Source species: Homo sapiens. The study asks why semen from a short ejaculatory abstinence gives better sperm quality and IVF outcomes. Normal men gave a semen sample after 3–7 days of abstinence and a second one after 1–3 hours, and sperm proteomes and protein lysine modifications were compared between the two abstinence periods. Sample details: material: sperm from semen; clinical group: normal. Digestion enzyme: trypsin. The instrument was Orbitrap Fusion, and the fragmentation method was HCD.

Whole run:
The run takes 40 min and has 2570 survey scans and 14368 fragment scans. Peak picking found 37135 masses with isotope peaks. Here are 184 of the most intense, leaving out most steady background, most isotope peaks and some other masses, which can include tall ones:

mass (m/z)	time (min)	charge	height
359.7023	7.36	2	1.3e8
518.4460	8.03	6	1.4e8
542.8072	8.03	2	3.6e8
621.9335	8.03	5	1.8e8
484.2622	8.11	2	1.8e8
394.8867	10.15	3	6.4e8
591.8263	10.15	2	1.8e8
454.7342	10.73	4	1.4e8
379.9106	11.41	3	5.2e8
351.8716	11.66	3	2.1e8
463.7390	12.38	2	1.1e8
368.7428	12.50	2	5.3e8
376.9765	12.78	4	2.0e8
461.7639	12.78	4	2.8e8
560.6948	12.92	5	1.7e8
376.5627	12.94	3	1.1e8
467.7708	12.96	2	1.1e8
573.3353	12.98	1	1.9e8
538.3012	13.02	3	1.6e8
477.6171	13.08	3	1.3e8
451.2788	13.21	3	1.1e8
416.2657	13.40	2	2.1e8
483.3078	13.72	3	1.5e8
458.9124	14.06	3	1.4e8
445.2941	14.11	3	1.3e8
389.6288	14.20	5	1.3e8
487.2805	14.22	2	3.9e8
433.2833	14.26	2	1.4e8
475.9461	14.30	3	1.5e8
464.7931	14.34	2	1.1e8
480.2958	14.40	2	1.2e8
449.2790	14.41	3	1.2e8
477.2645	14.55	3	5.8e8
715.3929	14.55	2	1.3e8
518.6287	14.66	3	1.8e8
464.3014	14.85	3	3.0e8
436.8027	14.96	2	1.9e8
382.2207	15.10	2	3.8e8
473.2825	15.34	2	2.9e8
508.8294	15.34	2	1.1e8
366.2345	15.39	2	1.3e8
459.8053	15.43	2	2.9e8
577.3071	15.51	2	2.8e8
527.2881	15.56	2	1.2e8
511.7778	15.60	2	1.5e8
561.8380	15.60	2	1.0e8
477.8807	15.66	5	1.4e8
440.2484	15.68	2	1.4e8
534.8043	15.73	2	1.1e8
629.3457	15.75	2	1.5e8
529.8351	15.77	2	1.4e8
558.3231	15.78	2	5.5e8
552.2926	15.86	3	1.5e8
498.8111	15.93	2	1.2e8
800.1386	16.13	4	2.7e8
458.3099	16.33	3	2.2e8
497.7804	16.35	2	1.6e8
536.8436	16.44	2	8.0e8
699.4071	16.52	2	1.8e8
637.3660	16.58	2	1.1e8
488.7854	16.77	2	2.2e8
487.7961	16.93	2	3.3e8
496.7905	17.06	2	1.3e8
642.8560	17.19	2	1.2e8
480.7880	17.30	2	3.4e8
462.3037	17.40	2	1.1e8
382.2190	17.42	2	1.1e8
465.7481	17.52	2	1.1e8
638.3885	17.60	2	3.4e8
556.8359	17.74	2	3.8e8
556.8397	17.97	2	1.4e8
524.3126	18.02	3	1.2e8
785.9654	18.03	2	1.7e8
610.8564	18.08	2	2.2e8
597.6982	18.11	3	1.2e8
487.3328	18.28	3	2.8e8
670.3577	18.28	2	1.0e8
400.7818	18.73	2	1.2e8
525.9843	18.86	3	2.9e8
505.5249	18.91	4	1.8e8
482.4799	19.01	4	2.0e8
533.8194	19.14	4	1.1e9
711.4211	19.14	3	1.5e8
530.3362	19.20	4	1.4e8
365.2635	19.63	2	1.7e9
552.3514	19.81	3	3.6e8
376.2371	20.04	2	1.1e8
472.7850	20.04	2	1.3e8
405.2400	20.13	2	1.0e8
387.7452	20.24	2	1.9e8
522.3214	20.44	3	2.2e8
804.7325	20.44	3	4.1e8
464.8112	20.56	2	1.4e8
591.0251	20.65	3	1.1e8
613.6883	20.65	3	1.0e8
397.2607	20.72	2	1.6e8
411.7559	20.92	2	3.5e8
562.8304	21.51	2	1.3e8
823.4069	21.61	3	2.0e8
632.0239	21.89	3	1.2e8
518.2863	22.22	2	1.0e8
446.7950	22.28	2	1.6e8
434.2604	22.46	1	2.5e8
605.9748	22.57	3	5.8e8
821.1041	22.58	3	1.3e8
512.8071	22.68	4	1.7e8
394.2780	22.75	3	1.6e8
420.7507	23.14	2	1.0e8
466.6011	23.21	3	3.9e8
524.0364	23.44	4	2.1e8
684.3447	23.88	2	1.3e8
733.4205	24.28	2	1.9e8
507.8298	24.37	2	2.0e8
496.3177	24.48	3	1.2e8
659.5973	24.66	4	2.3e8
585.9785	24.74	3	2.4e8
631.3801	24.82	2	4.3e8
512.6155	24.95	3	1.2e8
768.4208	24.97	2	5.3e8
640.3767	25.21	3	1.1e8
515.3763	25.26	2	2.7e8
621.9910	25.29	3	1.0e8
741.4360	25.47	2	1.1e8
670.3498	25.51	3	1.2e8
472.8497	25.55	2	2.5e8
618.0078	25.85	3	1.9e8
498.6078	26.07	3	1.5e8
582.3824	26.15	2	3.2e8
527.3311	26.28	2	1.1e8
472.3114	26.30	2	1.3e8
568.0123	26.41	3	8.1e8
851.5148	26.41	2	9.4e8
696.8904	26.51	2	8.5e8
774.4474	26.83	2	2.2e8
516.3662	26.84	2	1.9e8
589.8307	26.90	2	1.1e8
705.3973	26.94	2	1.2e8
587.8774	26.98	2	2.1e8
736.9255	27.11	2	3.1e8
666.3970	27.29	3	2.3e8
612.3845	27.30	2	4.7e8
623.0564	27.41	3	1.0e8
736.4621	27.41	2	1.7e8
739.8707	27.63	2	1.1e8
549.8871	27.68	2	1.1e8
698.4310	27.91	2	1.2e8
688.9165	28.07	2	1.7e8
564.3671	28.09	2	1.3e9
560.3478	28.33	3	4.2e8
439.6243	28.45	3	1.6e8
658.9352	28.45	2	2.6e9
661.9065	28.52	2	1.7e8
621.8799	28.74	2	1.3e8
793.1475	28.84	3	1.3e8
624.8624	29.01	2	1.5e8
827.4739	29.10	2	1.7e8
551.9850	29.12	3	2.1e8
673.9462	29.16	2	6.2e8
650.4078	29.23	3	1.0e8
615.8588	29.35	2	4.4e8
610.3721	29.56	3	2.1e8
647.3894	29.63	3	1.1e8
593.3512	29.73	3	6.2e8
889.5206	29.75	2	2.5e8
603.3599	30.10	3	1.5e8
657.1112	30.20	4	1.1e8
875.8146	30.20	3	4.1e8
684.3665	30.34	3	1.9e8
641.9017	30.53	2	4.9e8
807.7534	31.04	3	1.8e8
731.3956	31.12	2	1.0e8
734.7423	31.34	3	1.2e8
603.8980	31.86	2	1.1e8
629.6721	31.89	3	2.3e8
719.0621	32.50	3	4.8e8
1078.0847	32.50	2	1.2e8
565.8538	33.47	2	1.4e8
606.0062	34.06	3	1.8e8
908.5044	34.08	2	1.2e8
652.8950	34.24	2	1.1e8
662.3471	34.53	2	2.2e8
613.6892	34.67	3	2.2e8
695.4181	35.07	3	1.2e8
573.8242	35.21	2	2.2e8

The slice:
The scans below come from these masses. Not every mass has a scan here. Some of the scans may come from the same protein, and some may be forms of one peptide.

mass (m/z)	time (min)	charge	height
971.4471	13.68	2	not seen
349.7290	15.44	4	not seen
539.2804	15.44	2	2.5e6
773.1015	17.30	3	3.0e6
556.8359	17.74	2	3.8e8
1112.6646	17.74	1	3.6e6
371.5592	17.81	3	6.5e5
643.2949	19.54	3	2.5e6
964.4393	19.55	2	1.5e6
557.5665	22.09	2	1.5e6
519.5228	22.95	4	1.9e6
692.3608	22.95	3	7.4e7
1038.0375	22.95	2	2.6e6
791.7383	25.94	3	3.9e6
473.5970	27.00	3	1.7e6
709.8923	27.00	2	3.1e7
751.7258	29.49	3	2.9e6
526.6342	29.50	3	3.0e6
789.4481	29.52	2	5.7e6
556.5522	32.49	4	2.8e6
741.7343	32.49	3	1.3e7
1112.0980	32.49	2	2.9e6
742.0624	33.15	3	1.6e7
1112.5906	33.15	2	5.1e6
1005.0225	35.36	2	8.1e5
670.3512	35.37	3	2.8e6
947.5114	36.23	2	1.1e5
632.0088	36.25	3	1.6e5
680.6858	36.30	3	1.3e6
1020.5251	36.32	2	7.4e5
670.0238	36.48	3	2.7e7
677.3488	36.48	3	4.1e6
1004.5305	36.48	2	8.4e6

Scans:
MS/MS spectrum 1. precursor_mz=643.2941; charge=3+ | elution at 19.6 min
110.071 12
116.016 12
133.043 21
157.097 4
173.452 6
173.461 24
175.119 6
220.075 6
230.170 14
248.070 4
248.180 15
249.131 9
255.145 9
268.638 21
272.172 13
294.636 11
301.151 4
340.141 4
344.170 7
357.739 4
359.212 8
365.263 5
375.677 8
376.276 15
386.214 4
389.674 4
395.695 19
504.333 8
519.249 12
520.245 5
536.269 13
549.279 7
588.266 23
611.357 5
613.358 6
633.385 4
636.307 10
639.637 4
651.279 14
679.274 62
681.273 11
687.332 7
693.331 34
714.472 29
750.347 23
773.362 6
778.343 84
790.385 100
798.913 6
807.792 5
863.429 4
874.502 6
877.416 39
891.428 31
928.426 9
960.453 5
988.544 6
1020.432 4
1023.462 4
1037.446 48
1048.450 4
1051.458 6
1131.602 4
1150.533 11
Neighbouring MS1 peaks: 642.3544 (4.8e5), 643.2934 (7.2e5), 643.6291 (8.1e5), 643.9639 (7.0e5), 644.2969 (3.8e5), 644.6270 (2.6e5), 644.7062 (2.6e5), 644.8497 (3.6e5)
Potential peptides:
1) (+229.16)-EC(+57.02)C(+57.02)VIC(+57.02)SPGSYNPR, probability 0.99
From: Zona pellucida-binding protein 1 (ZPBP, Q9BS86)
Fragment ions: {"y1": 175.12, "y2": 272.17, "y3": 386.21, "y4": 549.28, "y5": 636.31, "y6": 693.33, "y7": 790.39, "y7^2": 395.70, "y8": 877.42, "y9": 1037.45, "y10": 1150.53, "b1": 359.21, "b2": 519.25, "b3": 679.27, "b4": 778.34, "b5": 891.43, "b6": 1051.46, "y2-17": 255.15, "y7-17": 773.36, "a3": 651.28, "a4": 750.35, "a5": 863.43, "a6": 1023.46, "C(+57.02)S-28 internal": 220.08, "C(+57.02)S internal": 248.07, "immonium C(cam)": 133.04, "cleaved tag": 230.17}

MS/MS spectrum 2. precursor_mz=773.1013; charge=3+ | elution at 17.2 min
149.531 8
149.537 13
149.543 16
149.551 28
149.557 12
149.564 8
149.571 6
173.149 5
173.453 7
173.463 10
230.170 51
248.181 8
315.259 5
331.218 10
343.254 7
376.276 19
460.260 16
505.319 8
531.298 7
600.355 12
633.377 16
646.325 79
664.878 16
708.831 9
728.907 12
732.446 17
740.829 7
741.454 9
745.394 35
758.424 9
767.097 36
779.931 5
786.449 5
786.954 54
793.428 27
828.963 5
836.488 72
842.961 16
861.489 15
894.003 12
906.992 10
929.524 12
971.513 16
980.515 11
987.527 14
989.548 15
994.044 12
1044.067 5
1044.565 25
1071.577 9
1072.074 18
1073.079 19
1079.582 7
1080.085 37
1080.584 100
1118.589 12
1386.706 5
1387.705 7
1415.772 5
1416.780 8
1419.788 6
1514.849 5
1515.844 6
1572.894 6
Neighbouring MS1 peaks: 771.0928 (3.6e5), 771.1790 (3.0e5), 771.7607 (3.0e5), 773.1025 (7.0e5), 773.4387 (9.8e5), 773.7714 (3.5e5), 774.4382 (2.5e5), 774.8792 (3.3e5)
Potential peptides:
1) (+229.16)-TEADVPK(+229.16)EQEVQEK(+229.16), probability 0.99
From: Testis-expressed basic protein 1 (TSBP1, Q5SRN2)
Fragment ions: {"y1": 376.28, "y2": 505.32, "y3": 633.38, "y4": 732.45, "y5": 861.49, "y6": 989.55, "y7": 1118.59, "y9": 1572.89, "y9^2": 786.95, "y10^2": 836.49, "y11^2": 894.00, "y12^2": 929.52, "y13^2": 994.04, "b1": 331.22, "b2": 460.26, "b3": 531.30, "b4": 646.33, "b5": 745.39, "b7^2": 600.36, "b8^2": 664.88, "b9^2": 728.91, "b10^2": 793.43, "b11^2": 842.96, "b12^2": 906.99, "b13^2": 971.51, "precursor-18^3": 767.10, "cleaved tag": 230.17}

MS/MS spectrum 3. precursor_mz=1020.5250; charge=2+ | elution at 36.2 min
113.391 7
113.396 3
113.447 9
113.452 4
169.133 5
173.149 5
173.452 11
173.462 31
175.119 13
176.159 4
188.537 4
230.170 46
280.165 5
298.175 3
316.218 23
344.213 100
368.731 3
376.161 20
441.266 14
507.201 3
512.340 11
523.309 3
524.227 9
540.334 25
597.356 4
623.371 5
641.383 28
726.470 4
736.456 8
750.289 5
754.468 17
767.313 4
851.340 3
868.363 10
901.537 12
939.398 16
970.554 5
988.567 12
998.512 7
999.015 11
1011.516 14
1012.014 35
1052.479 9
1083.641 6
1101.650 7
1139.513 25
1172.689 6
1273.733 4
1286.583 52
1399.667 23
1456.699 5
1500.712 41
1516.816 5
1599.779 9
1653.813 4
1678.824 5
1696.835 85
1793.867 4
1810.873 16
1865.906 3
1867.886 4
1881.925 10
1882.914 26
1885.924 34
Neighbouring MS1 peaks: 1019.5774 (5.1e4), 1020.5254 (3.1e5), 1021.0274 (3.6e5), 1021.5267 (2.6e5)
Potential peptides:
1) (+229.16)-NPVTIFSLATNEMW(+31.99)R, probability 0.90
From: Single-stranded DNA-binding protein, mitochondrial (SSBP1, Q04837)
Fragment ions: {"y1": 175.12, "y3": 524.23, "y5": 767.31, "y6": 868.36, "y7": 939.40, "y8": 1052.48, "y9": 1139.51, "y10": 1286.58, "y11": 1399.67, "y12": 1500.71, "y13": 1599.78, "y14": 1696.84, "b1": 344.21, "b2": 441.27, "b3": 540.33, "b4": 641.38, "b5": 754.47, "b6": 901.54, "b7": 988.57, "b8": 1101.65, "b9": 1172.69, "b10": 1273.73, "b12": 1516.82, "y2-17": 376.16, "y3-17": 507.20, "y5-17": 750.29, "y6-17": 851.34, "y14-18": 1678.82, "b3-17": 523.31, "b4-18": 623.37, "b5-18": 736.46, "b7-18": 970.55, "b8-18": 1083.64, "a1": 316.22, "a3": 512.34, "a5": 726.47, "precursor-18^2": 1011.52, "precursor-17^2": 1012.01, "PVT-18 internal": 280.17, "PVT internal": 298.18, "cleaved tag": 230.17}

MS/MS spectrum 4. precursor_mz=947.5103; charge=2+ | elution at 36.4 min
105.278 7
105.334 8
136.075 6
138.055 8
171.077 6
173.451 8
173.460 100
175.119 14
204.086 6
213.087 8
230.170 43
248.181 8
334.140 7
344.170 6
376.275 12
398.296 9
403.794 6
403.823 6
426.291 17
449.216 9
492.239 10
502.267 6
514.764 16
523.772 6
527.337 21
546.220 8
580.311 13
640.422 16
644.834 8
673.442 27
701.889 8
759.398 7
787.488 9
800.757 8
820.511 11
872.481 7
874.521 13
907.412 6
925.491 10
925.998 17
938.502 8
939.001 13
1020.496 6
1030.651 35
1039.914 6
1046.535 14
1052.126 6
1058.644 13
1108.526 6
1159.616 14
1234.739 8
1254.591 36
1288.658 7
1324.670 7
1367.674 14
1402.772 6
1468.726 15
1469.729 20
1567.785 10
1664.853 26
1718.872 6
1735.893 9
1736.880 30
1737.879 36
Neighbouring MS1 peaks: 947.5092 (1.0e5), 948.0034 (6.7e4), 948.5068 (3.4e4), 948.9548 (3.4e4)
Potential peptides:
1) (+229.16)-PVTIFSLATNEMWR, probability 0.99
From: Single-stranded DNA-binding protein, mitochondrial (SSBP1, Q04837)
Fragment ions: {"y1": 175.12, "y3": 492.24, "y7": 907.41, "y8": 1020.50, "y10": 1254.59, "y11": 1367.67, "y12": 1468.73, "y13": 1567.79, "b2": 426.29, "b3": 527.34, "b4": 640.42, "b5": 787.49, "b6": 874.52, "b8": 1058.64, "b11": 1402.77, "y2-17": 344.17, "a2": 398.30, "a8": 1030.65, "precursor-18^2": 938.50, "precursor-17^2": 939.00, "cleaved tag": 230.17, "y12 M+1": 1469.73}

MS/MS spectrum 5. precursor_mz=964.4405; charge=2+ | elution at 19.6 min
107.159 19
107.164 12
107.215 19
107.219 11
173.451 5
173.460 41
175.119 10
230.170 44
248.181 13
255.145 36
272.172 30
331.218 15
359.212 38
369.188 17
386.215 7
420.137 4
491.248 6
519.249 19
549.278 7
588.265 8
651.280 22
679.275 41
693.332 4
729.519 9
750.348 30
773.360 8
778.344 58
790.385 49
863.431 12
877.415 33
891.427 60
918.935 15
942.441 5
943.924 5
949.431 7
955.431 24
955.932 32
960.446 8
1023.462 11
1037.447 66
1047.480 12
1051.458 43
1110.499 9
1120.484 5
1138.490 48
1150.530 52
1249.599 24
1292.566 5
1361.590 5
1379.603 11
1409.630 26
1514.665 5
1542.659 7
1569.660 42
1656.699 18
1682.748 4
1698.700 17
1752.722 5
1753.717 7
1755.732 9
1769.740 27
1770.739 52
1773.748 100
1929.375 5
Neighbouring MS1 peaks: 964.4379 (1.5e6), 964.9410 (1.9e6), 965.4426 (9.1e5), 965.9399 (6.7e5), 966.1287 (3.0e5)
The same neutral mass as scan 1, in a different charge state and at about the same time. Recurring here: scan 1's y2, y3, y4, y6, y7, y8, y9 and y10.
Potential peptides:
1) (+229.16)-EC(+57.02)C(+57.02)VIC(+57.02)SPGSYNPR, probability 0.99
From: Zona pellucida-binding protein 1 (ZPBP, Q9BS86)
Fragment ions: {"y1": 175.12, "y2": 272.17, "y3": 386.22, "y4": 549.28, "y6": 693.33, "y7": 790.39, "y8": 877.42, "y9": 1037.45, "y10": 1150.53, "y11": 1249.60, "y12": 1409.63, "y13": 1569.66, "b1": 359.21, "b2": 519.25, "b3": 679.28, "b4": 778.34, "b5": 891.43, "b6": 1051.46, "b7": 1138.49, "b9": 1292.57, "b10": 1379.60, "b11": 1542.66, "b12": 1656.70, "y2-17": 255.15, "y3-17": 369.19, "y7-17": 773.36, "b7-18": 1120.48, "b10-18": 1361.59, "a1": 331.22, "a2": 491.25, "a3": 651.28, "a4": 750.35, "a5": 863.43, "a6": 1023.46, "a7": 1110.50, "a11": 1514.67, "precursor-18^2": 955.43, "precursor-17^2": 955.93, "C(+57.02)C(+57.02)V internal": 420.14, "cleaved tag": 230.17}

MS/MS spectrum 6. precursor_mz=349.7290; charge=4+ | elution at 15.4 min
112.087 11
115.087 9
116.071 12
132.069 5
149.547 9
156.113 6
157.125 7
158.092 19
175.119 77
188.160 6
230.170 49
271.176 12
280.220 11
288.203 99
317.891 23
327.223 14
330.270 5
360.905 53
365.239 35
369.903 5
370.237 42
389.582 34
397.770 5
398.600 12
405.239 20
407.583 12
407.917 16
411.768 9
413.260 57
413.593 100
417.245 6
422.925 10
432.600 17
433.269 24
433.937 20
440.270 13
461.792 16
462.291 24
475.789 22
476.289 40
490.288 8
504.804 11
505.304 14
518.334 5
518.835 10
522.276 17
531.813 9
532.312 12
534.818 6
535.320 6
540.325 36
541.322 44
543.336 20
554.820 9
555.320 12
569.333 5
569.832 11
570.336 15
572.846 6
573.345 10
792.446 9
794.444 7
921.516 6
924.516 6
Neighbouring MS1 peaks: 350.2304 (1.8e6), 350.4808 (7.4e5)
Potential peptides: unidentified

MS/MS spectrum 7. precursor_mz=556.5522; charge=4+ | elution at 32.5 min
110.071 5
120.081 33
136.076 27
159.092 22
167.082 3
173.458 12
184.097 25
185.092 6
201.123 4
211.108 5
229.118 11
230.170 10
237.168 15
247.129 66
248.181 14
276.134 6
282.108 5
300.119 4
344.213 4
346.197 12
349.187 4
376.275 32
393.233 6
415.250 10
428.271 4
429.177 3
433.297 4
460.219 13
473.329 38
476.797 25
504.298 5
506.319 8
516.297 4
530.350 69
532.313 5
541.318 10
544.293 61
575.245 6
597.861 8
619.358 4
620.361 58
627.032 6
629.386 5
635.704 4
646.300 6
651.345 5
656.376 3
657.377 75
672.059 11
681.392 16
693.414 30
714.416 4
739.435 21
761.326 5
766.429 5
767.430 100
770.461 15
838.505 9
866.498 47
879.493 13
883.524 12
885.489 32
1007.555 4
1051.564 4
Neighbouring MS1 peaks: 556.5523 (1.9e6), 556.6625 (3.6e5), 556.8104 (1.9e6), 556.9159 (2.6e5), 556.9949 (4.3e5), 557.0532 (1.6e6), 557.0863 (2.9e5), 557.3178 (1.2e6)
Potential peptides:
1) (+229.16)-NAELIDPSFQWYGPK(+229.16), probability 0.99
From: Zona pellucida-binding protein 1 (ZPBP, Q9BS86)
Fragment ions: {"y1": 376.28, "y2": 473.33, "y2^2": 237.17, "y3": 530.35, "y4": 693.41, "y5": 879.49, "y6": 1007.56, "b1": 344.21, "b2": 415.25, "b3": 544.29, "b4": 657.38, "b5": 770.46, "b6": 885.49, "b8-18": 1051.56, "a3": 516.30, "a4": 629.39, "PS-18 internal": 167.08, "PS internal": 185.09, "ID-28 internal": 201.12, "ID internal": 229.12, "FQ internal": 276.13, "DPS-18 internal": 282.11, "DPS internal": 300.12, "PSFQ internal": 460.22, "PSFQW internal": 646.30, "immonium F": 120.08, "immonium Y": 136.08, "immonium W": 159.09, "cleaved tag": 230.17}

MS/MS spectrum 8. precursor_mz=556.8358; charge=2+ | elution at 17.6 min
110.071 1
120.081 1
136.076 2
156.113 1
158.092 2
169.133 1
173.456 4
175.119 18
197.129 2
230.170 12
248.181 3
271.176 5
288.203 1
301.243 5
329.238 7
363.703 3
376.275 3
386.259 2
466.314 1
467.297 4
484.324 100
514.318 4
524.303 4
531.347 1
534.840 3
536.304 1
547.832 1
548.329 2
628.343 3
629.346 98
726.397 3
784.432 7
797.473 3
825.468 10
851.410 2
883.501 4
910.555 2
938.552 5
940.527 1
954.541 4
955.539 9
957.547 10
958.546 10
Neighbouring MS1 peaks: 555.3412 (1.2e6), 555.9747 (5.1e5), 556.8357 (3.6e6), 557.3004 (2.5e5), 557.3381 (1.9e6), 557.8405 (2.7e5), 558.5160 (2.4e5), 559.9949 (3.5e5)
Potential peptides:
1) (+229.16)-VGQDPVLR, probability 0.99
From: Single-stranded DNA-binding protein, mitochondrial (SSBP1, Q04837)
Fragment ions: {"y1": 175.12, "y2": 288.20, "y4": 484.32, "y7": 784.43, "b1": 329.24, "b2": 386.26, "b3": 514.32, "b4": 629.35, "b5": 726.40, "b6": 825.47, "b7": 938.55, "y1-17": 158.09, "y2-17": 271.18, "y4-18": 466.31, "y4-17": 467.30, "a1": 301.24, "a6": 797.47, "a7": 910.56, "precursor-18^2": 547.83, "PV-28 internal": 169.13, "PV internal": 197.13, "cleaved tag": 230.17, "precursor-18^2 M+1": 548.33}

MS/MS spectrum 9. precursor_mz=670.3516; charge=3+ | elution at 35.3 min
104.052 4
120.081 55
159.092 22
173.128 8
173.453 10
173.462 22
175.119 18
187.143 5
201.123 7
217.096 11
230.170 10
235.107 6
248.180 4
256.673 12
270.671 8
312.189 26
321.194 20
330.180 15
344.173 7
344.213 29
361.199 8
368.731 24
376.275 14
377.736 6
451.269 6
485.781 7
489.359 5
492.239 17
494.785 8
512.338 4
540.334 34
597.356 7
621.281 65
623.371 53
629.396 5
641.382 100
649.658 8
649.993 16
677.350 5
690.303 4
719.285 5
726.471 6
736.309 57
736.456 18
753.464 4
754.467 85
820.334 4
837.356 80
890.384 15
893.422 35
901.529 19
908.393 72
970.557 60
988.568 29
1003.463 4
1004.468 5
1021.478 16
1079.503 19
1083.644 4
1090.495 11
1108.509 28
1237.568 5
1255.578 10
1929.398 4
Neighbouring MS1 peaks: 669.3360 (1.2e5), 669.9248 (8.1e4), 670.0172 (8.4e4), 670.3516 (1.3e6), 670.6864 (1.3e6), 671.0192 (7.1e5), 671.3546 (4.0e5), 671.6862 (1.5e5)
Relative to scan 3, this peptide measures about 31.00 Da lighter. Shared peaks include scan 3's b1, b3, b4, b5, b6, b7 and y1. Moved by the same mass: that scan's y5 to 736.31, y6 to 837.36, y7 to 908.39, y8 to 1021.48, y9 to 1108.51.
Potential peptides:
1) (+229.16)-NPVTIFSLATN(+0.98)EMWR, probability 0.99
From: Single-stranded DNA-binding protein, mitochondrial (SSBP1, Q04837)
Fragment ions: {"y1": 175.12, "y2": 361.20, "y3": 492.24, "y4": 621.28, "y5": 736.31, "y6": 837.36, "y7": 908.39, "y8": 1021.48, "y9": 1108.51, "y10": 1255.58, "b1": 344.21, "b3": 540.33, "b4": 641.38, "b5": 754.47, "b6": 901.53, "b7": 988.57, "y2-17": 344.17, "y5-17": 719.29, "y6-17": 820.33, "y7-18": 890.38, "y8-18": 1003.46, "y9-18": 1090.50, "y10-18": 1237.57, "b4-18": 623.37, "b5-18": 736.46, "b7-18": 970.56, "b8-18": 1083.64, "a3": 512.34, "a5": 726.47, "VT-28 internal": 173.13, "VT internal": 201.12, "FS-18 internal": 217.10, "FS internal": 235.11, "immonium M": 104.05, "immonium F": 120.08, "immonium W": 159.09, "cleaved tag": 230.17, "y8-18 M+1": 1004.47}

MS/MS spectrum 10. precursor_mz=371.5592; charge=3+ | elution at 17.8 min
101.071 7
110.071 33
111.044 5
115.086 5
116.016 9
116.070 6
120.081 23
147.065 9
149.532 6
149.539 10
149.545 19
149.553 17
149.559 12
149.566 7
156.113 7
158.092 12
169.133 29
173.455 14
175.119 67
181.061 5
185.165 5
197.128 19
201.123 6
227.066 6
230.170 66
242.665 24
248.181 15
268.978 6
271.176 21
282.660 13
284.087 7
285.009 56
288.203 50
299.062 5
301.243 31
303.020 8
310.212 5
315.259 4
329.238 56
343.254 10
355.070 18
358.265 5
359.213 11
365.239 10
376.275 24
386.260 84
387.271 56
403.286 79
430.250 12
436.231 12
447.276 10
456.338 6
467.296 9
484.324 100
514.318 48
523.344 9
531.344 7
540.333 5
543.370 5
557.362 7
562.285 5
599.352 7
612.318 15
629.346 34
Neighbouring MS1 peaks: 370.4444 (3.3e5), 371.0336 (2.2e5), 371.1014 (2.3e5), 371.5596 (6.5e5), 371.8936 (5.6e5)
The same neutral mass as scan 8, at another charge and at about the same time. Shared peaks include scan 8's b1, b2, b3, b4, y1, y2 and y4.
Potential peptides:
1) (+229.16)-VGQDPVLR, probability 0.99
From: Single-stranded DNA-binding protein, mitochondrial (SSBP1, Q04837)
Fragment ions: {"y1": 175.12, "y2": 288.20, "y3": 387.27, "y4": 484.32, "y4^2": 242.67, "y5": 599.35, "b1": 329.24, "b2": 386.26, "b3": 514.32, "b4": 629.35, "y1-17": 158.09, "y2-17": 271.18, "y4-17": 467.30, "b4-17": 612.32, "a1": 301.24, "a2": 358.27, "PV-28 internal": 169.13, "PV internal": 197.13, "PVL internal": 310.21, "immonium Q": 101.07, "cleaved tag": 230.17}

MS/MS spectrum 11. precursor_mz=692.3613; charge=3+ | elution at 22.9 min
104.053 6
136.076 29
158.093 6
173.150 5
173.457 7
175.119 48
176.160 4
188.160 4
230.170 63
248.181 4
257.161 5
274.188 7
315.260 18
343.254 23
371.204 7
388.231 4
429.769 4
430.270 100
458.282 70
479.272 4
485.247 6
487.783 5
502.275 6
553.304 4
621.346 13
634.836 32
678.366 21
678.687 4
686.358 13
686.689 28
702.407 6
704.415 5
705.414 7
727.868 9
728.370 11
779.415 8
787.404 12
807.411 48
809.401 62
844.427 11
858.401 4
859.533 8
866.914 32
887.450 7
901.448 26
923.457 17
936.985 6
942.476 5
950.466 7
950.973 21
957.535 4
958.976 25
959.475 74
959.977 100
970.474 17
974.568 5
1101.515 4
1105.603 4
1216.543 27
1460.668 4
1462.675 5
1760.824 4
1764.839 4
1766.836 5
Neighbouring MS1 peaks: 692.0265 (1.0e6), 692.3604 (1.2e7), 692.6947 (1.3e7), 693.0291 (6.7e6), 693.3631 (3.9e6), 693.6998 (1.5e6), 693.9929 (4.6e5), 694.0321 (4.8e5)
Potential peptides:
1) (+229.16)-IDYGEYMDK(+229.16)NNVR, probability 0.99
From: Single-stranded DNA-binding protein, mitochondrial (SSBP1, Q04837)
Fragment ions: {"y1": 175.12, "y2": 274.19, "y3": 388.23, "y4": 502.28, "y5": 859.53, "y5^2": 430.27, "y6": 974.57, "y6^2": 487.78, "y7": 1105.60, "y7^2": 553.30, "y8^2": 634.84, "y10^2": 727.87, "y11^2": 809.40, "y12^2": 866.91, "b1": 343.25, "b2": 458.28, "b3": 621.35, "b4": 678.37, "b5": 807.41, "b6": 970.47, "b7": 1101.52, "b8": 1216.54, "b9^2": 787.40, "b10^2": 844.43, "b11^2": 901.45, "b12^2": 950.97, "y1-17": 158.09, "y2-17": 257.16, "y3-17": 371.20, "y4-17": 485.25, "y6-17": 957.54, "y6-17^2": 479.27, "y12-17^2": 858.40, "b12-17^2": 942.48, "a1": 315.26, "a5": 779.42, "precursor-18^3": 686.36, "precursor-17^3": 686.69, "immonium M": 104.05, "immonium Y": 136.08, "cleaved tag": 230.17, "y10^2 M+1": 728.37}

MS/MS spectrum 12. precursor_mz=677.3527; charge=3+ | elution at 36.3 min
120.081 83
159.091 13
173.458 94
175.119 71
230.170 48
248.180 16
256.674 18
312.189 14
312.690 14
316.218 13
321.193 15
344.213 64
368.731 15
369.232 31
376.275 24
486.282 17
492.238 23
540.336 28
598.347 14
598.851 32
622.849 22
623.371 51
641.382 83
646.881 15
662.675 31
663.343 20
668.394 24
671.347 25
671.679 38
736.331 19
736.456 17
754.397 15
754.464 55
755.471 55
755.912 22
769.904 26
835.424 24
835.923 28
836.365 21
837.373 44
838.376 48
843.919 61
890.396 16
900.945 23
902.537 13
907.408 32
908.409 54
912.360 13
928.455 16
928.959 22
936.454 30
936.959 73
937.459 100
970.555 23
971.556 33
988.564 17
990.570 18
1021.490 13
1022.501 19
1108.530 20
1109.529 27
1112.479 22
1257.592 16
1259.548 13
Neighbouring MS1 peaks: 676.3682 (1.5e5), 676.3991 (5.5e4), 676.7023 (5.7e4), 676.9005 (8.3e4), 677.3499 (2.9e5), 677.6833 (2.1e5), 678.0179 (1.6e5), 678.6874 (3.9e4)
Potential peptides: no reliable match

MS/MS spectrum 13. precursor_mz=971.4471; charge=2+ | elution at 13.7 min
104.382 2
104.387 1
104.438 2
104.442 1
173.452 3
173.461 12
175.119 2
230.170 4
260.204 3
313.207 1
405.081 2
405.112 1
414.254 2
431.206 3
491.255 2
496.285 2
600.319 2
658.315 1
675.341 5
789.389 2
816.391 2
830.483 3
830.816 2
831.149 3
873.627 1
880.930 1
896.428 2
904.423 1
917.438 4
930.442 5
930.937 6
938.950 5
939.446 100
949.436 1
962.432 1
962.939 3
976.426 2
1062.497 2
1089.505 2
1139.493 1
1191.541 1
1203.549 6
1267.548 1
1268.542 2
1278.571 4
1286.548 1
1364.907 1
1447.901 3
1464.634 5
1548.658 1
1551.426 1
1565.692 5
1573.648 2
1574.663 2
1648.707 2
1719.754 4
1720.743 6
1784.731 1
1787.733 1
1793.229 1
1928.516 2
Potential peptides:
1) (+229.16)-M(+15.99)TGESEC(+57.02)LNPSTQSR, probability 0.90
From: STE20-like serine/threonine-protein kinase (SLK, Q9H2G2)
Fragment ions: {"y1": 175.12, "y4": 491.26, "y6": 675.34, "y7": 789.39, "y9": 1062.50, "y10": 1191.54, "y11": 1278.57, "y13": 1464.63, "y14": 1565.69, "b9": 1267.55, "y6-17": 658.32, "y14-17": 1548.66, "b2-64": 414.25, "b4-64": 600.32, "b6-64": 816.39, "b7-64": 976.43, "b8-64": 1089.51, "b9-64": 1203.55, "precursor-64^2": 939.45, "precursor-18^2": 962.43, "precursor-17^2": 962.94, "cleaved tag": 230.17, "b9 M+1": 1268.54}

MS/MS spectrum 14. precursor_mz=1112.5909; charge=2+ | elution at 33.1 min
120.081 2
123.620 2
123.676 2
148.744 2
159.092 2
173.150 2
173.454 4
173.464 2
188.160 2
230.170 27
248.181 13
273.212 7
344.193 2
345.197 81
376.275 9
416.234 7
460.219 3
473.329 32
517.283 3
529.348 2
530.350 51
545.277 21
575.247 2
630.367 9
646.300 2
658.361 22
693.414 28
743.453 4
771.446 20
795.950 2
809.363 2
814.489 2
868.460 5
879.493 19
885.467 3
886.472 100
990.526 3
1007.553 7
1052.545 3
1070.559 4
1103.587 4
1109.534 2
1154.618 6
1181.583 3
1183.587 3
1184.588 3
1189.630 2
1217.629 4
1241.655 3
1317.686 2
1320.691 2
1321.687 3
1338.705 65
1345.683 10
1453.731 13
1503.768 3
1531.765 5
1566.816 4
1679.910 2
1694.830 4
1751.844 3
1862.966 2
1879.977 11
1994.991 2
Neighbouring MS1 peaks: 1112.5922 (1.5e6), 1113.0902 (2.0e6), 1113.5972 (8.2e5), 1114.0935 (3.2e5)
Relative to scan 7, this peptide measures about 0.99 Da heavier. Shared peaks include that scan's y1, y2, y3, y4, y5 and y6. Shifted by that mass: that scan's b1 to 345.20, b2 to 416.23, b3 to 545.28, b4 to 658.36, b5 to 771.45.
Potential peptides:
1) (+229.16)-N(+0.98)AELIDPSFQWYGPK(+229.16), probability 0.99
From: Zona pellucida-binding protein 1 (ZPBP, Q9BS86)
Fragment ions: {"y1": 376.28, "y2": 473.33, "y3": 530.35, "y4": 693.41, "y5": 879.49, "y6": 1007.55, "y7": 1154.62, "y8": 1241.66, "y9": 1338.71, "y10": 1453.73, "y11": 1566.82, "y12": 1679.91, "y14": 1879.98, "b1": 345.20, "b2": 416.23, "b3": 545.28, "b4": 658.36, "b5": 771.45, "b6": 886.47, "b8": 1070.56, "b9": 1217.63, "b10": 1345.68, "b11": 1531.77, "b12": 1694.83, "b13": 1751.84, "y6-17": 990.53, "y9-18": 1320.69, "y9-17": 1321.69, "y14-17": 1862.97, "b6-18": 868.46, "b8-18": 1052.55, "a3": 517.28, "a4": 630.37, "a5": 743.45, "a9": 1189.63, "a10": 1317.69, "a11": 1503.77, "precursor-18^2": 1103.59, "PSFQ internal": 460.22, "PSFQW internal": 646.30, "PSFQWY internal": 809.36, "immonium F": 120.08, "immonium W": 159.09, "cleaved tag": 230.17}

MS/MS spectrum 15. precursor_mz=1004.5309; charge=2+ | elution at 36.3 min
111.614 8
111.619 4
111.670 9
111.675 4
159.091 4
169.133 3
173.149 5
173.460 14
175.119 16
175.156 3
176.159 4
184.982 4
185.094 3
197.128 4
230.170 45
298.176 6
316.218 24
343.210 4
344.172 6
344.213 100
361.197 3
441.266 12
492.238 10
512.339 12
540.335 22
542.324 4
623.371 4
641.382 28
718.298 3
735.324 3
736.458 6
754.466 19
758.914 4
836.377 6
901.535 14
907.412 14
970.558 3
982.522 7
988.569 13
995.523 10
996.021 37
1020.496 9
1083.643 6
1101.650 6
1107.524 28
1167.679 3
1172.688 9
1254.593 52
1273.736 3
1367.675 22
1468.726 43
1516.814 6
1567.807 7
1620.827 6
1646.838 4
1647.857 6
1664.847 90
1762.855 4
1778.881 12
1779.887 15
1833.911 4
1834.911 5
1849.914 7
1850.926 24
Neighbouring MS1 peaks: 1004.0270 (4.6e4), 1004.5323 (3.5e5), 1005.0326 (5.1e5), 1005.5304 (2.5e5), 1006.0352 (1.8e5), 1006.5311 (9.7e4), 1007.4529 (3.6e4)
Compared with scan 9, this peptide measures about 0.99 Da lighter. Recurring here: that scan's b3, b4, b5, b6, b7, y1, y2 and y3. Moved by the same mass: scan 9's y5 to 735.32, y6 to 836.38, y7 to 907.41, y8 to 1020.50, y9 to 1107.52.
Potential peptides:
1) (+229.16)-NPVTIFSLATNEMWR, probability 0.99
From: Single-stranded DNA-binding protein, mitochondrial (SSBP1, Q04837)
Fragment ions: {"y1": 175.12, "y2": 361.20, "y3": 492.24, "y5": 735.32, "y6": 836.38, "y7": 907.41, "y8": 1020.50, "y9": 1107.52, "y10": 1254.59, "y11": 1367.68, "y12": 1468.73, "y13": 1567.81, "y14": 1664.85, "b1": 344.21, "b2": 441.27, "b3": 540.34, "b4": 641.38, "b5": 754.47, "b6": 901.54, "b7": 988.57, "b8": 1101.65, "b9": 1172.69, "b10": 1273.74, "b12": 1516.81, "b13": 1647.86, "y2-17": 344.17, "y5-17": 718.30, "y14-18": 1646.84, "b4-18": 623.37, "b5-18": 736.46, "b7-18": 970.56, "b8-18": 1083.64, "a1": 316.22, "a3": 512.34, "precursor-18^2": 995.52, "precursor-17^2": 996.02, "PV-28 internal": 169.13, "PV internal": 197.13, "PVT internal": 298.18, "immonium W": 159.09, "cleaved tag": 230.17}

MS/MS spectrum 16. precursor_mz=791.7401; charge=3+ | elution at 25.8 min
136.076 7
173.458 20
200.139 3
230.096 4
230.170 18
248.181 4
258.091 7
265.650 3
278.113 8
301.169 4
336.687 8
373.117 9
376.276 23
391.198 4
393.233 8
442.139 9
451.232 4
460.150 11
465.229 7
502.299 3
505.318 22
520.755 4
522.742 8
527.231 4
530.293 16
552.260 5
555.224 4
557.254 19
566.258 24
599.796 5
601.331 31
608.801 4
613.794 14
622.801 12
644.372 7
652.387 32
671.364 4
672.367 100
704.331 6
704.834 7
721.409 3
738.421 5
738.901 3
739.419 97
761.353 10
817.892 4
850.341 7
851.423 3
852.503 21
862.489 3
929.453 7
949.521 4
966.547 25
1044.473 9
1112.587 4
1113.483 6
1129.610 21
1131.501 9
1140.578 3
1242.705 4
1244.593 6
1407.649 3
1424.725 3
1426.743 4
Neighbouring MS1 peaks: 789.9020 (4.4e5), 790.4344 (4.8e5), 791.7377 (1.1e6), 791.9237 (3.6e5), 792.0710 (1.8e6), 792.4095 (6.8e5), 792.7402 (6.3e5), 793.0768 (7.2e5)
Potential peptides:
1) (+229.16)-YHAAPC(+57.02)N(+0.98)SIYNISFEK(+229.16), probability 0.99
From: Zona pellucida-binding protein 1 (ZPBP, Q9BS86)
Fragment ions: {"y1": 376.28, "y2": 505.32, "y3": 652.39, "y4": 739.42, "y5": 852.50, "y6": 966.55, "y7": 1129.61, "y8": 1242.71, "y12^2": 851.42, "b1": 393.23, "b2": 530.29, "b2^2": 265.65, "b3": 601.33, "b3^2": 301.17, "b4": 672.37, "b4^2": 336.69, "b6": 929.45, "b6^2": 465.23, "b7": 1044.47, "b7^2": 522.74, "b8": 1131.50, "b8^2": 566.26, "b9": 1244.59, "b9^2": 622.80, "b10": 1407.65, "b10^2": 704.33, "b11^2": 761.35, "b12^2": 817.89, "y4-18": 721.41, "y6-17": 949.52, "y7-17": 1112.59, "y10-18": 1426.74, "b8-18^2": 557.25, "b9-18^2": 613.79, "a2": 502.30, "a4": 644.37, "PC(+57.02)-28 internal": 230.10, "PC(+57.02) internal": 258.09, "YN internal": 278.11, "PC(+57.02)N(+0.98) internal": 373.12, "IYN internal": 391.20, "PC(+57.02)N(+0.98)S internal": 460.15, "immonium Y": 136.08, "cleaved tag": 230.17, "b10^2 M+1": 704.83}

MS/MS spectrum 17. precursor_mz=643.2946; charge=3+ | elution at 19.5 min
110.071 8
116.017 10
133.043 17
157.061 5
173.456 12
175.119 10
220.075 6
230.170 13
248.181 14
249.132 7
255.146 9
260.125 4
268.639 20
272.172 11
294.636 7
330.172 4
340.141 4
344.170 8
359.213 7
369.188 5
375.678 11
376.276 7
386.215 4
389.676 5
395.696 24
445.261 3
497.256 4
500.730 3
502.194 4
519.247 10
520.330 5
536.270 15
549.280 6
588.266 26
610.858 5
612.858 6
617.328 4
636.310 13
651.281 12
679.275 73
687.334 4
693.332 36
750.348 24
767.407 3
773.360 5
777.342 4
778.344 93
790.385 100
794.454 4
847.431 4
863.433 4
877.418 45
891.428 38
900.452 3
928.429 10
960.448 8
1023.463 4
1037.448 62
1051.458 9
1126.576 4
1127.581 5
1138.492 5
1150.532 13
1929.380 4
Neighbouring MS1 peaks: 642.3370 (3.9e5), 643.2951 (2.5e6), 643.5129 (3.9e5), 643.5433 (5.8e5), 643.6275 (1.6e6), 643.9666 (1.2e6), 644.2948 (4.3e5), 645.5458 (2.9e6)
The same precursor as scan 1 and at about the same time. Shared peaks include scan 1's y4, y5, y6, y7, y7^2, y8, y9 and y10.
Potential peptides:
1) (+229.16)-EC(+57.02)C(+57.02)VIC(+57.02)SPGSYNPR, probability 0.99
From: Zona pellucida-binding protein 1 (ZPBP, Q9BS86)
Fragment ions: {"y1": 175.12, "y2": 272.17, "y3": 386.22, "y4": 549.28, "y5": 636.31, "y6": 693.33, "y7": 790.39, "y7^2": 395.70, "y8": 877.42, "y9": 1037.45, "y10": 1150.53, "b1": 359.21, "b2": 519.25, "b3": 679.28, "b4": 778.34, "b5": 891.43, "b6": 1051.46, "b7": 1138.49, "y2-17": 255.15, "y3-17": 369.19, "y7-17": 773.36, "a3": 651.28, "a4": 750.35, "a5": 863.43, "a6": 1023.46, "immonium C(cam)": 133.04, "cleaved tag": 230.17}

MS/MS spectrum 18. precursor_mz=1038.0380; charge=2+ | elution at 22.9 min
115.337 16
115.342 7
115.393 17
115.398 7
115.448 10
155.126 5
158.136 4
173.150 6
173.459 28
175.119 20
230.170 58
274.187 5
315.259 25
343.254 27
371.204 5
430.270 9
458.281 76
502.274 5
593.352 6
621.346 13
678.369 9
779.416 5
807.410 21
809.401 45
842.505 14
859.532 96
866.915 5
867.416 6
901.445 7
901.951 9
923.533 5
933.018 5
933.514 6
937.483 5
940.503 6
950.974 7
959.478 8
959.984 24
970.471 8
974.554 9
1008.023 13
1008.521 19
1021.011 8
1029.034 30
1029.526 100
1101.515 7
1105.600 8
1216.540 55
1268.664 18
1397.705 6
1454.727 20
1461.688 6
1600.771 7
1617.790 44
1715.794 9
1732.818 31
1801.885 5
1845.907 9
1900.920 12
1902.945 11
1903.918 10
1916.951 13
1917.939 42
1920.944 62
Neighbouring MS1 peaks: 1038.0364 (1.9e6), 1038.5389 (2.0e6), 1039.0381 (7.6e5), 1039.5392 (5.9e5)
The same neutral mass as scan 11, in a different charge state and at about the same time. Recurring here: scan 11's y1, y2, y4, y5, y6, y7, y11^2 and y12^2.
Potential peptides:
1) (+229.16)-IDYGEYMDK(+229.16)NNVR, probability 0.99
From: Single-stranded DNA-binding protein, mitochondrial (SSBP1, Q04837)
Fragment ions: {"y1": 175.12, "y2": 274.19, "y4": 502.27, "y5": 859.53, "y6": 974.55, "y7": 1105.60, "y8": 1268.66, "y9": 1397.71, "y10": 1454.73, "y11": 1617.79, "y11^2": 809.40, "y12": 1732.82, "y12^2": 866.92, "b1": 343.25, "b2": 458.28, "b3": 621.35, "b4": 678.37, "b5": 807.41, "b6": 970.47, "b7": 1101.52, "b8": 1216.54, "b11": 1801.89, "b11^2": 901.45, "b12^2": 950.97, "y3-17": 371.20, "y5-17": 842.51, "y11-17": 1600.77, "y12-17": 1715.79, "a1": 315.26, "a3": 593.35, "a5": 779.42, "precursor-18^2": 1029.03, "precursor-17^2": 1029.53, "cleaved tag": 230.17, "y12^2 M+1": 867.42, "b11^2 M+1": 901.95}

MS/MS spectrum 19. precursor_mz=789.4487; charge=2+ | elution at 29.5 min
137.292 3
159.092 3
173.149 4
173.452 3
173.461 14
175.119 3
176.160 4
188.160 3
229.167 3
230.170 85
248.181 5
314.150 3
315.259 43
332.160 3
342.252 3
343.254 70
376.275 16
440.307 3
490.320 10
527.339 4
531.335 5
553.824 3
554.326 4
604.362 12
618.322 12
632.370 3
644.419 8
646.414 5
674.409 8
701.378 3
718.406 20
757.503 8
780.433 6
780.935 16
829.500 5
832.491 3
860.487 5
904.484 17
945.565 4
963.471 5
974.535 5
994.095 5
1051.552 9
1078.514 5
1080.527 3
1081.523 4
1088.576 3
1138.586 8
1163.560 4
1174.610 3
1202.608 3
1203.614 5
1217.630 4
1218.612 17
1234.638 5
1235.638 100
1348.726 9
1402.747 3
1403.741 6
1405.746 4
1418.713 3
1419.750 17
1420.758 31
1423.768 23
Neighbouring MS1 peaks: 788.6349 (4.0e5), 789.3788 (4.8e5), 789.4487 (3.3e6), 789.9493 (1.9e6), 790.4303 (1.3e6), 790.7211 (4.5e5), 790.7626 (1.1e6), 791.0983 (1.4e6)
Potential peptides:
1) (+229.16)-LPSFWNNNK(+229.16), probability 0.99
From: Carboxypeptidase M (CPM, P14384)
Fragment ions: {"y1": 376.28, "y2": 490.32, "y3": 604.36, "y4": 718.41, "y5": 904.48, "y6": 1051.55, "y7": 1138.59, "y8": 1235.64, "y8^2": 618.32, "b1": 343.25, "b2": 440.31, "b3": 527.34, "b4": 674.41, "b5": 860.49, "b6": 974.54, "b7": 1088.58, "b8": 1202.61, "y4-17": 701.38, "y8-18": 1217.63, "y8-17": 1218.61, "a1": 315.26, "a4": 646.41, "a5": 832.49, "precursor-18^2": 780.43, "precursor-17^2": 780.94, "PSF-18 internal": 314.15, "PSF internal": 332.16, "immonium W": 159.09, "cleaved tag": 230.17, "b8 M+1": 1203.61}

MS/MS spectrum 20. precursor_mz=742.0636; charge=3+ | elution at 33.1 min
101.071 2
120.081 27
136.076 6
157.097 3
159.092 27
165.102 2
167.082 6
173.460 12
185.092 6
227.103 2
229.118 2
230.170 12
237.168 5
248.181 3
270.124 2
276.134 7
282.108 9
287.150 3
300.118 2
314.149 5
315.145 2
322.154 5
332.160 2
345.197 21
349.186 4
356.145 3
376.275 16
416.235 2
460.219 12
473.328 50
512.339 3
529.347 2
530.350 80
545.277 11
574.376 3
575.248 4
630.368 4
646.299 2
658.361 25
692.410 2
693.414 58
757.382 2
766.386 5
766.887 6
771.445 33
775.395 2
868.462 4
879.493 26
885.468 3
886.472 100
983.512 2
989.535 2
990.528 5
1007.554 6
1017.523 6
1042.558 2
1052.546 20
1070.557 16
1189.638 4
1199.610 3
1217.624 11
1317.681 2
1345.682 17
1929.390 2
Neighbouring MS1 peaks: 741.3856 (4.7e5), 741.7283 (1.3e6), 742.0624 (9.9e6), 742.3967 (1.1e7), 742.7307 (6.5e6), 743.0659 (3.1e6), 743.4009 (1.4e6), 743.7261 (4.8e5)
The same neutral mass as scan 14, at another charge and at about the same time. Recurring here: scan 14's b9, b10, y1, y2, y3, y4, y5 and y6.
Potential peptides:
1) (+229.16)-N(+0.98)AELIDPSFQWYGPK(+229.16), probability 0.99
From: Zona pellucida-binding protein 1 (ZPBP, Q9BS86)
Fragment ions: {"y1": 376.28, "y2": 473.33, "y2^2": 237.17, "y3": 530.35, "y4": 693.41, "y5": 879.49, "y6": 1007.55, "b1": 345.20, "b2": 416.24, "b3": 545.28, "b4": 658.36, "b5": 771.45, "b6": 886.47, "b8": 1070.56, "b9": 1217.62, "b10": 1345.68, "y3-18": 512.34, "y6-17": 990.53, "y11-17^2": 775.40, "b6-18": 868.46, "b8-18": 1052.55, "b9-18": 1199.61, "a4": 630.37, "a8": 1042.56, "a9": 1189.64, "a10": 1317.68, "PS-28 internal": 157.10, "PS-18 internal": 167.08, "PS internal": 185.09, "ID internal": 229.12, "FQ internal": 276.13, "DPS-18 internal": 282.11, "QW-28 internal": 287.15, "DPS internal": 300.12, "PSF-18 internal": 314.15, "QW internal": 315.15, "PSF internal": 332.16, "PSFQ internal": 460.22, "PSFQW internal": 646.30, "immonium Q": 101.07, "immonium F": 120.08, "immonium Y": 136.08, "immonium W": 159.09, "cleaved tag": 230.17}

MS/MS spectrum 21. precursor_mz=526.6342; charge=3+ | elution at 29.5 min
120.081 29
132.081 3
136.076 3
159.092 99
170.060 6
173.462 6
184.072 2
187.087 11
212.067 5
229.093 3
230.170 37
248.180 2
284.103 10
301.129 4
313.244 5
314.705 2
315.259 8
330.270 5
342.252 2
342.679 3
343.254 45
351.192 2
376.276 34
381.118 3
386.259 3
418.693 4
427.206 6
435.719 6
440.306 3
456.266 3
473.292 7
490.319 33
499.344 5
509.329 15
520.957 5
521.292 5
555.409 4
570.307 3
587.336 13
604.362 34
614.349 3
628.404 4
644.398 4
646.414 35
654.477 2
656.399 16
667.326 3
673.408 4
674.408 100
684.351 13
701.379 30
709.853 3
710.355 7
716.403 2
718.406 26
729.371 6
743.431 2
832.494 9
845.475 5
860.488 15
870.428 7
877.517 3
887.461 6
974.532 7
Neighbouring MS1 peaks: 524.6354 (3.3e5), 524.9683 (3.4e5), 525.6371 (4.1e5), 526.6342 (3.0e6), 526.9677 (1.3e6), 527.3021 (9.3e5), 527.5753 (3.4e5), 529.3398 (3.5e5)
The same neutral mass as scan 19, at another charge and at about the same time. The peaks in common include scan 19's b2, b4, b5, b6, y1, y2, y3 and y4.
Potential peptides:
1) (+229.16)-LPSFWNNNK(+229.16), probability 0.99
From: Carboxypeptidase M (CPM, P14384)
Fragment ions: {"y1": 376.28, "y2": 490.32, "y3": 604.36, "y4": 718.41, "b1": 343.25, "b2": 440.31, "b4": 674.41, "b5": 860.49, "b6": 974.53, "y2-17": 473.29, "y3-17": 587.34, "y4-17": 701.38, "y4-17^2": 351.19, "y5-17": 887.46, "b3-18": 509.33, "b4-18": 656.40, "a1": 315.26, "a3": 499.34, "a4": 646.41, "a5": 832.49, "precursor-17^3": 520.96, "NN internal": 229.09, "WN internal": 301.13, "immonium F": 120.08, "immonium W": 159.09, "cleaved tag": 230.17, "precursor-17^3 M+1": 521.29}

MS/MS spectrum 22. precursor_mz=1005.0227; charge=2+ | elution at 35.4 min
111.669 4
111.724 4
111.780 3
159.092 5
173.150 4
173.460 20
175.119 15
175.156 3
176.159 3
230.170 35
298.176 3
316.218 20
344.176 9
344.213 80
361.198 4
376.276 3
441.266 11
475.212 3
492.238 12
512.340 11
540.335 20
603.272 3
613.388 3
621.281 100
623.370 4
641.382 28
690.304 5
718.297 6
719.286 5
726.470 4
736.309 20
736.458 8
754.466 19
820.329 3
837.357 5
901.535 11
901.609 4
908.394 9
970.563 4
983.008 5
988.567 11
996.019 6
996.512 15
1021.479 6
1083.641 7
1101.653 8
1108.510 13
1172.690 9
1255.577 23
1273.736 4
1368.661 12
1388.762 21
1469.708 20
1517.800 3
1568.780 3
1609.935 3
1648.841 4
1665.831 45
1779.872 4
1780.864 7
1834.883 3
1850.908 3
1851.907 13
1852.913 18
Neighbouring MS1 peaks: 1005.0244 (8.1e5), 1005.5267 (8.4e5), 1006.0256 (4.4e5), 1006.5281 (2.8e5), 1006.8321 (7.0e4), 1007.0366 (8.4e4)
Same neutral mass as scan 9, at another charge and at about the same time. Recurring here: that scan's y3, y4, y5, y6, y7, y8, y9 and y10.
Potential peptides:
1) (+229.16)-NPVTIFSLATN(+0.98)EMWR, probability 0.99
From: Single-stranded DNA-binding protein, mitochondrial (SSBP1, Q04837)
Fragment ions: {"y1": 175.12, "y2": 361.20, "y3": 492.24, "y4": 621.28, "y5": 736.31, "y6": 837.36, "y7": 908.39, "y8": 1021.48, "y9": 1108.51, "y10": 1255.58, "y11": 1368.66, "y12": 1469.71, "y13": 1568.78, "y14": 1665.83, "b1": 344.21, "b2": 441.27, "b3": 540.34, "b4": 641.38, "b5": 754.47, "b6": 901.54, "b7": 988.57, "b8": 1101.65, "b9": 1172.69, "b10": 1273.74, "b11": 1388.76, "b12": 1517.80, "b13": 1648.84, "y2-17": 344.18, "y3-17": 475.21, "y4-18": 603.27, "y5-18": 718.30, "y5-17": 719.29, "y6-17": 820.33, "b4-18": 623.37, "b5-18": 736.46, "b7-18": 970.56, "b8-18": 1083.64, "a1": 316.22, "a3": 512.34, "a4": 613.39, "a5": 726.47, "precursor-18^2": 996.02, "precursor-17^2": 996.51, "PVT internal": 298.18, "immonium W": 159.09, "cleaved tag": 230.17}

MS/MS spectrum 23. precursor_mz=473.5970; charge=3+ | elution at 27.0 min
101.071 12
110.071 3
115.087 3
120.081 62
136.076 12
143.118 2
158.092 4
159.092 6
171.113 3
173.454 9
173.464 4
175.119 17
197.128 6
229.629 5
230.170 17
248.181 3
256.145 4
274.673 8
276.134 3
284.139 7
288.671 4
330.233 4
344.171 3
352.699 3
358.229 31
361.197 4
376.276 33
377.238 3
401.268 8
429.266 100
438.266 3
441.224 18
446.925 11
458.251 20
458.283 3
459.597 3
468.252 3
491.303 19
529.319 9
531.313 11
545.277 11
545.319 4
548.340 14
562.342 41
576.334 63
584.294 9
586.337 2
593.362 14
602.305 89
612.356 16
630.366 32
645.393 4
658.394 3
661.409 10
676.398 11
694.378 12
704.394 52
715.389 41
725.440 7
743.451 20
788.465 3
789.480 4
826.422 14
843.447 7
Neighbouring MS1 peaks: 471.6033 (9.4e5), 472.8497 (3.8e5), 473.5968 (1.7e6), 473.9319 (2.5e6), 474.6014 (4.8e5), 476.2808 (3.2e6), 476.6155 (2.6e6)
Potential peptides:
1) (+229.16)-QAFQIGSPWR, probability 0.99
From: Aldehyde dehydrogenase 1A1 (ALDH1A1, P00352)
Fragment ions: {"y1": 175.12, "y2": 361.20, "y3": 458.25, "y3^2": 229.63, "y4": 545.28, "y5": 602.31, "y6": 715.39, "y7": 843.45, "b1": 358.23, "b2": 429.27, "b3": 576.33, "b4": 704.39, "y1-17": 158.09, "y2-17": 344.17, "y3-17": 441.22, "y5-18": 584.29, "y7-17": 826.42, "a1": 330.23, "a2": 401.27, "a3": 548.34, "a4": 676.40, "IG-28 internal": 143.12, "IG internal": 171.11, "PW-28 internal": 256.15, "FQ internal": 276.13, "PW internal": 284.14, "immonium Q": 101.07, "immonium F": 120.08, "immonium W": 159.09, "cleaved tag": 230.17}

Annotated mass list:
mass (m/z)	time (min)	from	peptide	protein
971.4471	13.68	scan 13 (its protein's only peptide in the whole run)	(+229.16)-M(+15.99)TGESEC(+57.02)LNPSTQSR	SLK (rests on one peptide)
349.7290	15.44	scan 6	unknown	-
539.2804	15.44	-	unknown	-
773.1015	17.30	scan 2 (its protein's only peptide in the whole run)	(+229.16)-TEADVPK(+229.16)EQEVQEK(+229.16)	TSBP1 (rests on one peptide)
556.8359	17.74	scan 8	(+229.16)-VGQDPVLR	SSBP1
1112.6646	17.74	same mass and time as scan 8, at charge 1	(+229.16)-VGQDPVLR	SSBP1
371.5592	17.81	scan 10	(+229.16)-VGQDPVLR	SSBP1
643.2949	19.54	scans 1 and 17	(+229.16)-EC(+57.02)C(+57.02)VIC(+57.02)SPGSYNPR	ZPBP
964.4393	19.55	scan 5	(+229.16)-EC(+57.02)C(+57.02)VIC(+57.02)SPGSYNPR	ZPBP
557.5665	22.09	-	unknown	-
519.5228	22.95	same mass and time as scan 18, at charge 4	(+229.16)-IDYGEYMDK(+229.16)NNVR	SSBP1
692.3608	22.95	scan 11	(+229.16)-IDYGEYMDK(+229.16)NNVR	SSBP1
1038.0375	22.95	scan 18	(+229.16)-IDYGEYMDK(+229.16)NNVR	SSBP1
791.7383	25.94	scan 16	(+229.16)-YHAAPC(+57.02)N(+0.98)SIYNISFEK(+229.16)	ZPBP
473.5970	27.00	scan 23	(+229.16)-QAFQIGSPWR	ALDH1A1
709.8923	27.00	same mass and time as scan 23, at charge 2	(+229.16)-QAFQIGSPWR	ALDH1A1
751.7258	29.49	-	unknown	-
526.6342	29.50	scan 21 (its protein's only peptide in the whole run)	(+229.16)-LPSFWNNNK(+229.16)	CPM (rests on one peptide)
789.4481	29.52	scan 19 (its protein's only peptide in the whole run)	(+229.16)-LPSFWNNNK(+229.16)	CPM (rests on one peptide)
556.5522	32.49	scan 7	(+229.16)-NAELIDPSFQWYGPK(+229.16)	ZPBP
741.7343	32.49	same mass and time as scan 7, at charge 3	(+229.16)-NAELIDPSFQWYGPK(+229.16)	ZPBP
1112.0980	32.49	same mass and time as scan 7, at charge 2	(+229.16)-NAELIDPSFQWYGPK(+229.16)	ZPBP
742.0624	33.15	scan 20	(+229.16)-N(+0.98)AELIDPSFQWYGPK(+229.16)	ZPBP
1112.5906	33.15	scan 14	(+229.16)-N(+0.98)AELIDPSFQWYGPK(+229.16)	ZPBP
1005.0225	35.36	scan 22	(+229.16)-NPVTIFSLATN(+0.98)EMWR	SSBP1
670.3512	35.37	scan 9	(+229.16)-NPVTIFSLATN(+0.98)EMWR	SSBP1
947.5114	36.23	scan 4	(+229.16)-PVTIFSLATNEMWR	SSBP1
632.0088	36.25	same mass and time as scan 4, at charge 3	(+229.16)-PVTIFSLATNEMWR	SSBP1
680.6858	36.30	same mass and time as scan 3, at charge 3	(+229.16)-NPVTIFSLATNEMW(+31.99)R	SSBP1
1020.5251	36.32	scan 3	(+229.16)-NPVTIFSLATNEMW(+31.99)R	SSBP1
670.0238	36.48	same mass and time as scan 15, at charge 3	(+229.16)-NPVTIFSLATNEMWR	SSBP1
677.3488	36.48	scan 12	unknown	-
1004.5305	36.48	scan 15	(+229.16)-NPVTIFSLATNEMWR	SSBP1

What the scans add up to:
- Scans 1, 5, 7, 14, 16, 17 and 20: 3 peptides of Zona pellucida-binding protein 1 (ZPBP, Q9BS86). These scans cover residues 92-106, 177-192 and 318-331 of its 351 residues.
- Scans 3, 4, 8, 9, 10, 11, 15, 18 and 22: 4 peptides of Single-stranded DNA-binding protein, mitochondrial (SSBP1, Q04837). These scans cover residues 39-46, 52-66 and 114-126 of its 148 residues.